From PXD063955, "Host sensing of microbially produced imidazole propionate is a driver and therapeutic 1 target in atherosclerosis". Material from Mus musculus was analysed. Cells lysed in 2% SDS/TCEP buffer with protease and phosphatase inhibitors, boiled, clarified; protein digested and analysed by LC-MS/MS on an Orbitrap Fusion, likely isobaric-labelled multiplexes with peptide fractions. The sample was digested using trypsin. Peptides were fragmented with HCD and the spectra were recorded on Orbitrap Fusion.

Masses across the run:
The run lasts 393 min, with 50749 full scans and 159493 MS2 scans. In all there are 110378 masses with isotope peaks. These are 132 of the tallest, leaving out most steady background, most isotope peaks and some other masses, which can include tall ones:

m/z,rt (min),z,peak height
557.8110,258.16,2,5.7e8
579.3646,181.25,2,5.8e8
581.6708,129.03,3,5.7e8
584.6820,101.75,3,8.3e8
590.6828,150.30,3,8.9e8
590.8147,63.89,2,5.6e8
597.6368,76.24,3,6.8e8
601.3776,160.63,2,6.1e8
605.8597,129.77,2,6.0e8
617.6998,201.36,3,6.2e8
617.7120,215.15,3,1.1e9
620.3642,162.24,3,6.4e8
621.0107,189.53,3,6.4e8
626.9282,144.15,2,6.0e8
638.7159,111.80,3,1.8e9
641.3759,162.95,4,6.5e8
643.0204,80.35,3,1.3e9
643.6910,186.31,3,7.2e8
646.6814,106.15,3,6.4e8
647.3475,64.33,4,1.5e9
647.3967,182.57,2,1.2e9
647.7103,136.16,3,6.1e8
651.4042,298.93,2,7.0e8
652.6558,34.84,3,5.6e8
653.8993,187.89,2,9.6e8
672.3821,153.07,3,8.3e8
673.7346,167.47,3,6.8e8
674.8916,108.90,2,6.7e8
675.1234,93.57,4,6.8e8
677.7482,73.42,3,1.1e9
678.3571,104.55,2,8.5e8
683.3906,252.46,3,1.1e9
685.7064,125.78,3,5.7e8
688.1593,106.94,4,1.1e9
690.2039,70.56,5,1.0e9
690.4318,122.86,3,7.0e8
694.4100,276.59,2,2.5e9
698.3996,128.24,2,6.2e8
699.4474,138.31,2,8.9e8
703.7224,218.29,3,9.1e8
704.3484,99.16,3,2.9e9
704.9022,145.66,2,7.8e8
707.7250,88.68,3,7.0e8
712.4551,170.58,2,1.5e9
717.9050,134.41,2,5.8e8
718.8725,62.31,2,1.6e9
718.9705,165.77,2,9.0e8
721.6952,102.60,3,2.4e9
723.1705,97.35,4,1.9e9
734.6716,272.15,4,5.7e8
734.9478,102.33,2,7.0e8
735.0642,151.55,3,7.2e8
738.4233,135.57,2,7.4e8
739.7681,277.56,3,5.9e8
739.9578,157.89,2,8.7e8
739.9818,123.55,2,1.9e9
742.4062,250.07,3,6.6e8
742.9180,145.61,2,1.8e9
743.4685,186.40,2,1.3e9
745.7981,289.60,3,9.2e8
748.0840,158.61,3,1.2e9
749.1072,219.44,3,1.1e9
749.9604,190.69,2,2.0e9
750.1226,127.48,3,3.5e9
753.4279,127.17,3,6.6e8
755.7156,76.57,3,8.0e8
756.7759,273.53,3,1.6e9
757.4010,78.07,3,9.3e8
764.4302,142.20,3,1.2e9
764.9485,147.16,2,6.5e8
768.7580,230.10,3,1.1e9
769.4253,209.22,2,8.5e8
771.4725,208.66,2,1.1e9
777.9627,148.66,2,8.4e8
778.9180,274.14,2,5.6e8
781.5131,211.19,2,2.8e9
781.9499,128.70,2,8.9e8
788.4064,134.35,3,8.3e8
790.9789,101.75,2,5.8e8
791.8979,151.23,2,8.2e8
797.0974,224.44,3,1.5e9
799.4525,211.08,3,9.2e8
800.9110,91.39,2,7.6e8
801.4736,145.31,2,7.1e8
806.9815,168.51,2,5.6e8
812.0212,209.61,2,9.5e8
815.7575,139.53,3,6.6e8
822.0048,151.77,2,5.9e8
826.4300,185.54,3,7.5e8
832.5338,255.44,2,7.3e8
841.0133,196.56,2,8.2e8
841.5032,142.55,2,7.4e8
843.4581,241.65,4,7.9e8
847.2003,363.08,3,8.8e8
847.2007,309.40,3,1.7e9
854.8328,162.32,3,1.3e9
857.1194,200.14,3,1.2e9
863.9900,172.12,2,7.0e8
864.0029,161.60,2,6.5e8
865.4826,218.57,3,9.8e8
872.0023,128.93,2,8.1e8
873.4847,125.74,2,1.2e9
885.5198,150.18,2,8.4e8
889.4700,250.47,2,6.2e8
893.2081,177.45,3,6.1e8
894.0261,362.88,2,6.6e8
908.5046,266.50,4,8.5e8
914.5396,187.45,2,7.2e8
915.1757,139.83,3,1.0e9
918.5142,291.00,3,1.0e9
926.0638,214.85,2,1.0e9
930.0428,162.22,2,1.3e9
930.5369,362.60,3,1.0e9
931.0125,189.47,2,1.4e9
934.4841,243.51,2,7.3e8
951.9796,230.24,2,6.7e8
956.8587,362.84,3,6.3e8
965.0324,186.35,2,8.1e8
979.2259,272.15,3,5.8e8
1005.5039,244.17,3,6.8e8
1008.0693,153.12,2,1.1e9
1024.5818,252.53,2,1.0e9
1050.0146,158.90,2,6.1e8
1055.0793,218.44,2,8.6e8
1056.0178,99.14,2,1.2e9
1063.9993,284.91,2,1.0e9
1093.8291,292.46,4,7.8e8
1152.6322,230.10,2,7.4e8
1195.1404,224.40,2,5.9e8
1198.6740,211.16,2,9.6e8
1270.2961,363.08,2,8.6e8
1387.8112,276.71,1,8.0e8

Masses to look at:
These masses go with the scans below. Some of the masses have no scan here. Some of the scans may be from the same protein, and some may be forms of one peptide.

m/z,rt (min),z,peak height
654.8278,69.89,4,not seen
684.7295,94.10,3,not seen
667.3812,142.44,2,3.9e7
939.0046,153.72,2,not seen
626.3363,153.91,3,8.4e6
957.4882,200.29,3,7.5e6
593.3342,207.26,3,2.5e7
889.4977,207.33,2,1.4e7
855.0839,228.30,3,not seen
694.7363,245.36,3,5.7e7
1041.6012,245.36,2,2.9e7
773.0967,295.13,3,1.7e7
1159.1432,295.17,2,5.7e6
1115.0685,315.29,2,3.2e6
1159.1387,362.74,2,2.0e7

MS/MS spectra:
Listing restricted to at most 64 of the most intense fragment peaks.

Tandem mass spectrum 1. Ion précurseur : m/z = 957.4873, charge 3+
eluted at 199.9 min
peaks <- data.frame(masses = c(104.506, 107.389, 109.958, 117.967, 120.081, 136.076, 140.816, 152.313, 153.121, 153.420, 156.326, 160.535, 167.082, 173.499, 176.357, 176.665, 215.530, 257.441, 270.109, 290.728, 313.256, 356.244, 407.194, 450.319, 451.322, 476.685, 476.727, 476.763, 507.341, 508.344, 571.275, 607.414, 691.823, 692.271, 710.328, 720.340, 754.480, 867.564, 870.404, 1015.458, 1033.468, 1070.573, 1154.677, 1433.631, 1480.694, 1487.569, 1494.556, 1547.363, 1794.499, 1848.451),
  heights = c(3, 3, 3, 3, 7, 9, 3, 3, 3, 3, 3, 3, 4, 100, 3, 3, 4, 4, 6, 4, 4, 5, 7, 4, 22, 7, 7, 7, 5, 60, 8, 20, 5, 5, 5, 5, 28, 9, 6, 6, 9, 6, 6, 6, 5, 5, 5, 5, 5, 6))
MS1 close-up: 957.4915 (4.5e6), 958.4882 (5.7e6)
Call: YGGPPPDSVYSGQQPSVGTEIFVGK(+304.21) - 0.90
From: Heterogeneous nuclear ribonucleoprotein Q (Syncrip, Q7TMK9)
Annotated peaks:
- 508.34: y2
- 754.48: y4
- 451.32: y1
- 607.41: y3
- 136.08: Y immonium
- 867.56: y5
- 1033.47: b10
- 571.28: internal PSVGTE
- 120.08: F immonium
- 407.19: internal PPPD
- 1433.63: b14
- 870.40: b9
- 1154.68: y8
- 1015.46: b10-H2O

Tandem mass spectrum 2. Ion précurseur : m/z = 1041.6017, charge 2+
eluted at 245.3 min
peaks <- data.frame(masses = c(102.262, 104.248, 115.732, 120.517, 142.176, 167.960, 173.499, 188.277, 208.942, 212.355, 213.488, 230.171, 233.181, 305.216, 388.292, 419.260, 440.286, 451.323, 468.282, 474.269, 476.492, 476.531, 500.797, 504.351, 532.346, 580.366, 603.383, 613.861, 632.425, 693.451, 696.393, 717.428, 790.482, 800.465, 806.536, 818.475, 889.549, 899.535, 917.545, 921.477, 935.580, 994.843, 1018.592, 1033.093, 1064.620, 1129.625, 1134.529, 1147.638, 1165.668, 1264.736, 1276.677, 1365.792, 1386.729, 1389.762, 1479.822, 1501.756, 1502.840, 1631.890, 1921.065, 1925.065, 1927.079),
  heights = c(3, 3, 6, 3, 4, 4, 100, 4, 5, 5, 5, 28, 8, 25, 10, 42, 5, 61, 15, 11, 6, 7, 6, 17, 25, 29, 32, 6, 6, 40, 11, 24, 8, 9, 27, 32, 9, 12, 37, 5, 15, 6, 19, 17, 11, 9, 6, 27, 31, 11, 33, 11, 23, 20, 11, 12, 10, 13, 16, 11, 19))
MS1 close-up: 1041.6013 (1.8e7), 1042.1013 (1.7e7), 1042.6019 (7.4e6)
Call: (+304.21)-NLANTVTEEILEK(+304.21) - 0.99
From: Heterogeneous nuclear ribonucleoprotein Q (Syncrip, Q7TMK9)
Annotated peaks:
- 451.32: y1
- 419.26: b1
- 693.45: y3
- 917.55: b6
- 1276.68: b9
- 603.38: b3
- 818.48: b5
- 1165.67: y7
- 580.37: y2
- 1147.64: b8
- 806.54: y4
- 532.35: b2
- 305.22: tag ion
- 717.43: b4
- 1389.76: b10
- 1018.59: b7
- 1033.09: prec-NH3++
- 504.35: a2
- 935.58: y5
- 1631.89: b12
- 899.54: b6-H2O
- 1264.74: y8
- 1479.82: y10
- 1064.62: y6
- 1365.79: y9
- 1502.84: b11
- 1129.63: b8-H2O
- 800.47: b5-H2O
- 889.55: a6
- 790.48: a5

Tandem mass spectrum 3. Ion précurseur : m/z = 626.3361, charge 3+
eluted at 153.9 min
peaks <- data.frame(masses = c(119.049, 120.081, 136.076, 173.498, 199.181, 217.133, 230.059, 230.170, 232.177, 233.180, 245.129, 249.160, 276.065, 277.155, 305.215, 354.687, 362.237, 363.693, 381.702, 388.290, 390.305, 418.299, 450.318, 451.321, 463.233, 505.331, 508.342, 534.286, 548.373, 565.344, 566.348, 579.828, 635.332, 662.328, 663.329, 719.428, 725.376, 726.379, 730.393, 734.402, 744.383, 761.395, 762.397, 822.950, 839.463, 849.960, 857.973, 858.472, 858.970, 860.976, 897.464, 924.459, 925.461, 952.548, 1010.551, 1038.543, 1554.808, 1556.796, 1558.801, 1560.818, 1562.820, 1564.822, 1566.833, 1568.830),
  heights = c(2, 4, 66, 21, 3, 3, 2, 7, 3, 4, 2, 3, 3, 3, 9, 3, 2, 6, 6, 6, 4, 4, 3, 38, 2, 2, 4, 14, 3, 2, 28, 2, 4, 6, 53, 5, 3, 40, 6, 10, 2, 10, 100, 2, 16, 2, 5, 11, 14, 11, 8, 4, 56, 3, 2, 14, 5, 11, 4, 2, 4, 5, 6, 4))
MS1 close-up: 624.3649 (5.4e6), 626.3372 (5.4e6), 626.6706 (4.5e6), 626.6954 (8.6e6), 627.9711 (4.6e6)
Call: (+304.21)-GGDEVYLLC(+57.02)DK(+304.21) - 0.99
From: Nuclear factor NF-kappa-B p100 subunit (Nfkb2, Q9WTK5)
Annotated peaks:
- 762.40: b5
- 136.08: Y immonium
- 925.46: b6
- 663.33: b4
- 726.38: y3
- 451.32: y1
- 566.35: y2
- 839.46: y4
- 534.29: b3
- 1038.54: b7
- 734.40: a5
- 305.22: tag ion
- 897.46: a6
- 363.69: y3++
- 635.33: a4
- 277.16: internal YL
- 276.07: internal C(+57.02)D
- 952.55: y5
- 354.69: y3-H2O++
- 249.16: internal YL-CO
- 1010.55: a7
- 362.24: b1
- 744.38: b5-H2O

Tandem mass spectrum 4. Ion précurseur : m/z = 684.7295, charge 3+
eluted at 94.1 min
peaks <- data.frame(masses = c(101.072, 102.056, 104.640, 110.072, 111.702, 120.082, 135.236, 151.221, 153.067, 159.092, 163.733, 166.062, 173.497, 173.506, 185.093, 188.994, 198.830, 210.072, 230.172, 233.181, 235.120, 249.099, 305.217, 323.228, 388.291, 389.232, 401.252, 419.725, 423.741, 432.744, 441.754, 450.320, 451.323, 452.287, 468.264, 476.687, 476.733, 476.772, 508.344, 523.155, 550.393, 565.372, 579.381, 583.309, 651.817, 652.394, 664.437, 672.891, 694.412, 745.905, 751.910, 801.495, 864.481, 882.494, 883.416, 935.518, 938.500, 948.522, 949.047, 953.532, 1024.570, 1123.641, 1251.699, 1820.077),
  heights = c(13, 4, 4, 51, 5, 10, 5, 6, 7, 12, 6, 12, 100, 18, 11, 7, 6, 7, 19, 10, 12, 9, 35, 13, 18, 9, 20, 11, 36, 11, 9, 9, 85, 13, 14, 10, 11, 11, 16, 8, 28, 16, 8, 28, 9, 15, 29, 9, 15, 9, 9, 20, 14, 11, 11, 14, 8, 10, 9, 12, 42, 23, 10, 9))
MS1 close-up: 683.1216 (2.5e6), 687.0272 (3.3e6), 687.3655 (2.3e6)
Call: (+304.21)-FIETSAAVQHNVK(+304.21) - 0.99
From: GTP-binding protein GEM (Gem, P55041)
Annotated peaks:
- 451.32: y1
- 110.07: H immonium
- 1024.57: b7
- 305.22: tag ion
- 664.44: y3
- 550.39: y2
- 1123.64: b8
- 401.25: y4++
- 801.50: y4
- 565.37: b2
- 694.41: b3
- 935.52: b6-H2O
- 864.48: b5-H2O
- 101.07: Q immonium
- 452.29: b1
- 953.53: b6
- 882.49: b5
- 120.08: F immonium
- 1251.70: b9
- 751.91: b11++
- 102.06: E immonium

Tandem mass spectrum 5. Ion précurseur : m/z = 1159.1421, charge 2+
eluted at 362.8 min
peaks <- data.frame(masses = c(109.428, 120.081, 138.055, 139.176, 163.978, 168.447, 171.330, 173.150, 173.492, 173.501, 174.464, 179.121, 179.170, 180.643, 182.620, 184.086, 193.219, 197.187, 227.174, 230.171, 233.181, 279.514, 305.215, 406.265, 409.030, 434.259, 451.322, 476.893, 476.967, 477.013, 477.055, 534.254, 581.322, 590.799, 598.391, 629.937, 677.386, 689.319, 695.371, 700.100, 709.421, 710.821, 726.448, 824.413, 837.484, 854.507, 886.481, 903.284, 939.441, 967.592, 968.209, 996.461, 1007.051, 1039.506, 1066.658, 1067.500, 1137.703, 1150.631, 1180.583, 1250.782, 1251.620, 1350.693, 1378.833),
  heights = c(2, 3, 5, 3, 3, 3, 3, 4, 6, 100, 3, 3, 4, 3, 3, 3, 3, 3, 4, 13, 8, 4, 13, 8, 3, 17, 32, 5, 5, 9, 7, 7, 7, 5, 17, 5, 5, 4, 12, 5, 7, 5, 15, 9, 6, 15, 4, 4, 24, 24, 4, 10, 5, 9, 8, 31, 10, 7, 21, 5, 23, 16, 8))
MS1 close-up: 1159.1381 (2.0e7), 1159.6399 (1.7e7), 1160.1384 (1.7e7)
Call: (+304.21)-EFNEDGALAVLQQFK(+304.21) - 0.99
From: Heterogeneous nuclear ribonucleoprotein Q (Syncrip, Q7TMK9)
Annotated peaks:
- 451.32: y1
- 1067.50: b7
- 939.44: b5
- 967.59: y5
- 1251.62: b9
- 1180.58: b8
- 598.39: y2
- 434.26: b1
- 1350.69: b10
- 726.45: y3
- 854.51: y4
- 305.22: tag ion
- 695.37: b3
- 996.46: b6
- 1137.70: y7
- 824.41: b4
- 1039.51: a7
- 1066.66: y6
- 1378.83: y10
- 406.27: a1
- 1150.63: prec-NH3++
- 709.42: y3-NH3
- 581.32: b2
- 837.48: y4-NH3
- 1250.78: y8
- 120.08: F immonium

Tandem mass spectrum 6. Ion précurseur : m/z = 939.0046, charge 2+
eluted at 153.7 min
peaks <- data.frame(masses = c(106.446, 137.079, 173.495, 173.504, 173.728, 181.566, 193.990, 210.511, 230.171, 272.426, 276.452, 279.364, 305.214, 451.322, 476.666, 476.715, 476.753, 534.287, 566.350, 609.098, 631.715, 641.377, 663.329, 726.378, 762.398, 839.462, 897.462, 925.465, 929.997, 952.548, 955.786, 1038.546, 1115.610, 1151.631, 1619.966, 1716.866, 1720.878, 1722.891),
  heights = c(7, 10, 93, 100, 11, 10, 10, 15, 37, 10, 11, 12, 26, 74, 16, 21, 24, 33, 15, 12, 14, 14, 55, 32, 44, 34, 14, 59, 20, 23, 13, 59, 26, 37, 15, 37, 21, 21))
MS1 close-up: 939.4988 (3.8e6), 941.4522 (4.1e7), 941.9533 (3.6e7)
Same neutral mass as scan 3, in a different charge state and at about the same time. The peaks in common include that scan's b5, b6, b7, y1, y2, y3, y4 and y5.
Call: (+304.21)-GGDEVYLLC(+57.02)DK(+304.21) - 0.99
From: Nuclear factor NF-kappa-B p100 subunit (Nfkb2, Q9WTK5)
Annotated peaks:
- 451.32: y1
- 925.47: b6
- 1038.55: b7
- 663.33: b4
- 762.40: b5
- 1151.63: b8
- 839.46: y4
- 534.29: b3
- 726.38: y3
- 1115.61: y6
- 305.21: tag ion
- 952.55: y5
- 930.00: prec-H2O++
- 566.35: y2
- 897.46: a6

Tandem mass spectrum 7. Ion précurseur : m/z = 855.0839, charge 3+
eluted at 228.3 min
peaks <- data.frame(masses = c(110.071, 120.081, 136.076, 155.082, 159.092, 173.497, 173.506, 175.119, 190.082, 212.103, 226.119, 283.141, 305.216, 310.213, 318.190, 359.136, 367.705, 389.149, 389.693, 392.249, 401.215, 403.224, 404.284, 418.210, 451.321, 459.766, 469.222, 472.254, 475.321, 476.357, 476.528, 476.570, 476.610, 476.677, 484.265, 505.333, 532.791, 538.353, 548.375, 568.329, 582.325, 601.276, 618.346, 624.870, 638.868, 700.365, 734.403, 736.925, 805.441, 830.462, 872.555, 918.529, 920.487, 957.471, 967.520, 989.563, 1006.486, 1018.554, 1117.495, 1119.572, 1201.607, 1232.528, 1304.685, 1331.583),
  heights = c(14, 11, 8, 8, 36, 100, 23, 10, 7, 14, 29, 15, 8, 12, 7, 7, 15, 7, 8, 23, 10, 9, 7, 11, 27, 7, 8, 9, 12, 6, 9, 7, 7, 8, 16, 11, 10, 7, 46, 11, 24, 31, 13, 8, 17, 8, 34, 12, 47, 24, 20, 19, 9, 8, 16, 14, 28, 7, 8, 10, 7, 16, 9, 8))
Call: (+304.21)-SPEC(+57.02)LDLLVDC(+57.02)GAEVEAPER - 0.99
From: Nuclear factor NF-kappa-B p100 subunit (Nfkb2, Q9WTK5)
Annotated peaks:
- 1006.49: b6
- 392.25: b1
- 1232.53: y11
- 618.35: b3
- 401.22: y3
- 175.12: y1
- 1119.57: b7
- 472.25: y4
- 1117.50: y10
- 305.22: tag ion
- 1331.58: y12
- 957.47: y9
- 700.37: y6

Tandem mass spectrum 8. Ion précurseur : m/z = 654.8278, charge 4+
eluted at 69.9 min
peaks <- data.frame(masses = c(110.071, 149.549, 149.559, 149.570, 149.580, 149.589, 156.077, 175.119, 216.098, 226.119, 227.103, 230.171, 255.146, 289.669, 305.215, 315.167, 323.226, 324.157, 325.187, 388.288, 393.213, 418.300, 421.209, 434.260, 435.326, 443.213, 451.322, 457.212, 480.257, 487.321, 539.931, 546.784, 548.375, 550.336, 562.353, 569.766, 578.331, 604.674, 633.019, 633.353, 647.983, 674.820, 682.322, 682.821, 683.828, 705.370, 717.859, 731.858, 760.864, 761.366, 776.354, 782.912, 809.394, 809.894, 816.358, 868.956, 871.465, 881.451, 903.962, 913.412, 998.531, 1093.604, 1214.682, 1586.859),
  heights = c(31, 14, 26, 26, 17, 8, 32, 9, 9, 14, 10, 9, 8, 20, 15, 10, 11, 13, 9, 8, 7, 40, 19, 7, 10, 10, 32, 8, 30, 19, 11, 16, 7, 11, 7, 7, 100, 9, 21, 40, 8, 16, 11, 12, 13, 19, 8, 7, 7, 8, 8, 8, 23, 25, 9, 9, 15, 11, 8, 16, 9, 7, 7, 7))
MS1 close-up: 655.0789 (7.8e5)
Call: (+304.21)-LC(+57.02)PPPEPPGGLC(+57.02)HGHPQPQVH with an M+1 precursor - 0.90
From: Nuclear factor NF-kappa-B p100 subunit (Nfkb2, Q9WTK5)
Annotated peaks:
- 578.33: b2
- 418.30: b1
- 156.08: y1
- 110.07: H immonium
- 480.26: y4
- 809.89: y15++ isotope
- 809.39: y15++
- 705.37: y6
- 421.21: internal PPPE
- 305.22: tag ion
- 324.16: internal PPE
- 683.83: y12++
- 550.34: a2
- 539.93: y15+++
- 998.53: b6
- 325.19: internal PQV
- 761.37: y14++ isotope
- 255.15: y2
- 760.86: y14++

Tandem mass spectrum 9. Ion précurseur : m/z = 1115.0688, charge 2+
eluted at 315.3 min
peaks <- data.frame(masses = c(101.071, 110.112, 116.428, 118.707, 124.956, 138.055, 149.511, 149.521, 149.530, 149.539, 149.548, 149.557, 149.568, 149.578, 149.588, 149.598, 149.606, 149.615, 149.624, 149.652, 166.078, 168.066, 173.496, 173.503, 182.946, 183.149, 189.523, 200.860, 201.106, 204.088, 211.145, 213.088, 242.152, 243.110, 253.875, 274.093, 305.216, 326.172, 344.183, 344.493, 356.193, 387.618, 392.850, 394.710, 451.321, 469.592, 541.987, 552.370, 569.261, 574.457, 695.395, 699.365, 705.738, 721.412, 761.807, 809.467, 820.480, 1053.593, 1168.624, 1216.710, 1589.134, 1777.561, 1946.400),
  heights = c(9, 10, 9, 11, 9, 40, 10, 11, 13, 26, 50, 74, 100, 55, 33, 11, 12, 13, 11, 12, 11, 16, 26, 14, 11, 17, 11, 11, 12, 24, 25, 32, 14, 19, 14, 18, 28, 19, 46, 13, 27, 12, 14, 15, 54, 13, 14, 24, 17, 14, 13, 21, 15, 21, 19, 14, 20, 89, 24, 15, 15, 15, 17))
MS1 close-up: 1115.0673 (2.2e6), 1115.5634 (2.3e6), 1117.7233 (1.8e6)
Call: (+42.01)-STIQNLQSFDPFADATK(+304.21) - 0.90
From: Eukaryotic translation initiation factor 1b (Eif1b, Q9CXU9)
Annotated peaks:
- 1053.59: y7
- 451.32: y1
- 344.18: b3
- 213.09: b2-H2O
- 305.22: tag ion
- 356.19: internal IQN
- 1168.62: y8
- 552.37: y2
- 699.37: b6
- 721.41: y4-NH3
- 326.17: b3-H2O
- 569.26: b5-NH3
- 809.47: y5
- 101.07: Q immonium

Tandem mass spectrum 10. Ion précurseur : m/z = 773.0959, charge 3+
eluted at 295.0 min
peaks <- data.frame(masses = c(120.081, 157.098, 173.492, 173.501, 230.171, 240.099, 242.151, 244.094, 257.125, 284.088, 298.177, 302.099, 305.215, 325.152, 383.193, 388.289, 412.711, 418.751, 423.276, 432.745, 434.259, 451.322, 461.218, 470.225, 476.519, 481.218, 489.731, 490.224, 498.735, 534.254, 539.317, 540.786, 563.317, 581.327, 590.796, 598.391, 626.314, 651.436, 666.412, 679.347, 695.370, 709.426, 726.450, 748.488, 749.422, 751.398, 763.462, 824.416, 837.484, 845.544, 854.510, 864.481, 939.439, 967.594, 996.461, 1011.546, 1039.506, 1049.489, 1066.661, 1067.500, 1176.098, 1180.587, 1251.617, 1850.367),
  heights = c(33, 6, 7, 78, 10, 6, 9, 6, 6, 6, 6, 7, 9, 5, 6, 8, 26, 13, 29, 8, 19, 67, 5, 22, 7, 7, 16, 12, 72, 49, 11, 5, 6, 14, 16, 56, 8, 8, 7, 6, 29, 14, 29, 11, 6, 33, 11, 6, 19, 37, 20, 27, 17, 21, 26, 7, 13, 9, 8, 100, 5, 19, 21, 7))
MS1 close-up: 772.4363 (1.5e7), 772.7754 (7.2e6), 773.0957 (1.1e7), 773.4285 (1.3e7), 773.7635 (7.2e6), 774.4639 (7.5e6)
Same neutral mass as scan 5, in a different charge state, but 68 min earlier. Recurring here: that scan's b8, b9, y1, y2, y3, y4, y5 and y6.
Call: (+304.21)-EFNEDGALAVLQQFK(+304.21) - 0.99
From: Heterogeneous nuclear ribonucleoprotein Q (Syncrip, Q7TMK9)
Annotated peaks:
- 1067.50: b7
- 451.32: y1
- 598.39: y2
- 120.08: F immonium
- 726.45: y3
- 695.37: b3
- 996.46: b6
- 967.59: y5
- 1251.62: b9
- 854.51: y4
- 434.26: b1
- 837.48: y4-NH3
- 1180.59: b8
- 939.44: b5
- 581.33: b2
- 709.43: y3-NH3
- 1039.51: a7
- 242.15: internal LQ
- 1049.49: b7-H2O
- 305.22: tag ion
- 1066.66: y6
- 302.10: internal EDG
- 824.42: b4
- 563.32: b2-H2O
- 244.09: internal NE
- 257.13: internal QQ
- 284.09: internal EDG-H2O

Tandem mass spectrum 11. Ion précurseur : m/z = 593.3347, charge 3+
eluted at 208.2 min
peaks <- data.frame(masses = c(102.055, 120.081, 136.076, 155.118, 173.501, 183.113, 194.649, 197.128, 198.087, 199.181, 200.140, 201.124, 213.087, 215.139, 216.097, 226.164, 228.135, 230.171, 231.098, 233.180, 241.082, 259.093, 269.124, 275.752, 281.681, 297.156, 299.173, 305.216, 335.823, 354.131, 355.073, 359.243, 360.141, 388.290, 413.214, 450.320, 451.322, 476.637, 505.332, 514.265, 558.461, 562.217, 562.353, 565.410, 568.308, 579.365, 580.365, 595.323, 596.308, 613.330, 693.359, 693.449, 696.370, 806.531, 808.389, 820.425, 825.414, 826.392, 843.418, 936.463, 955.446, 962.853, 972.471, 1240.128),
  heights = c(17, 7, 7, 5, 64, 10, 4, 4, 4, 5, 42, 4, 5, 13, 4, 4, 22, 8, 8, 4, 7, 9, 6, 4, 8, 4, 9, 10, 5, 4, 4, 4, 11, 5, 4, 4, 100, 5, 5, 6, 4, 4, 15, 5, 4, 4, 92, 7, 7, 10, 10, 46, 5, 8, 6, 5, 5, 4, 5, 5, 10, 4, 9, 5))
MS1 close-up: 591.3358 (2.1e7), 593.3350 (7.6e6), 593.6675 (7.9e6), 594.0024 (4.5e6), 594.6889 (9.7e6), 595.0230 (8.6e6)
Compared with scan 2, the neutral mass is about 304.21 Da lighter. Shared peaks include that scan's y1, y2, y3 and y4. Shifted by that mass: scan 2's b2 to 228.14, b3 to 299.17, b4 to 413.21, b5 to 514.27, b6 to 613.33.
Call: NLANTVTEEILEK(+304.21) - 0.99
From: Heterogeneous nuclear ribonucleoprotein Q (Syncrip, Q7TMK9)
Annotated peaks:
- 451.32: y1
- 580.37: y2
- 693.45: y3
- 200.14: a2
- 228.14: b2
- 102.06: E immonium
- 562.35: y2-H2O
- 360.14: internal TEE
- 183.11: internal TV-H2O
- 955.45: b9-NH3
- 613.33: b6
- 305.22: tag ion
- 299.17: b3
- 972.47: b9
- 259.09: internal EE
- 281.68: y2-H2O++
- 806.53: y4
- 231.10: internal TE
- 595.32: b6-H2O
- 241.08: internal EE-H2O
- 596.31: b6-NH3
- 514.27: b5
- 843.42: b8
- 213.09: internal TE-H2O
- 696.37: b7-H2O
- 825.41: b8-H2O
- 413.21: b4
- 826.39: b8-NH3
- 226.16: y1++
- 198.09: internal NT-H2O
- 216.10: internal NT
- 201.12: internal TV

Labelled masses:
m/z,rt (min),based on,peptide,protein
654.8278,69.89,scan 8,(+304.21)-LC(+57.02)PPPEPPGGLC(+57.02)HGHPQPQVH with an M+1 precursor,Nfkb2
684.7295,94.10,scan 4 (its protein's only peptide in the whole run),(+304.21)-FIETSAAVQHNVK(+304.21),Gem (rests on one peptide)
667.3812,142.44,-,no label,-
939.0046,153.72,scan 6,(+304.21)-GGDEVYLLC(+57.02)DK(+304.21),Nfkb2
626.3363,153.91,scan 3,(+304.21)-GGDEVYLLC(+57.02)DK(+304.21),Nfkb2
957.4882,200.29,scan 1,YGGPPPDSVYSGQQPSVGTEIFVGK(+304.21),Syncrip
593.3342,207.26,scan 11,NLANTVTEEILEK(+304.21),Syncrip
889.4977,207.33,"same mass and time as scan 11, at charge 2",NLANTVTEEILEK(+304.21),Syncrip
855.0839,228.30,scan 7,(+304.21)-SPEC(+57.02)LDLLVDC(+57.02)GAEVEAPER,Nfkb2
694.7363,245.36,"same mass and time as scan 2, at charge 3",(+304.21)-NLANTVTEEILEK(+304.21),Syncrip
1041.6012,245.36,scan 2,(+304.21)-NLANTVTEEILEK(+304.21),Syncrip
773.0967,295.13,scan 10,(+304.21)-EFNEDGALAVLQQFK(+304.21),Syncrip
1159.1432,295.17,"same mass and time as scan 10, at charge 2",(+304.21)-EFNEDGALAVLQQFK(+304.21),Syncrip
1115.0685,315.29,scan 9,(+42.01)-STIQNLQSFDPFADATK(+304.21),Eif1b
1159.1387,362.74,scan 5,(+304.21)-EFNEDGALAVLQQFK(+304.21),Syncrip

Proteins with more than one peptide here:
- Scans 1, 2, 5, 10 and 11: 3 peptides of Heterogeneous nuclear ribonucleoprotein Q (Syncrip, Q7TMK9). These scans cover residues 67-81, 144-168 and 344-356 of its 623 residues.
- Scans 3, 6, 7 and 8: 3 peptides of Nuclear factor NF-kappa-B p100 subunit (Nfkb2, Q9WTK5). These scans cover residues 242-252, 612-631 and 879-899 of its 899 residues.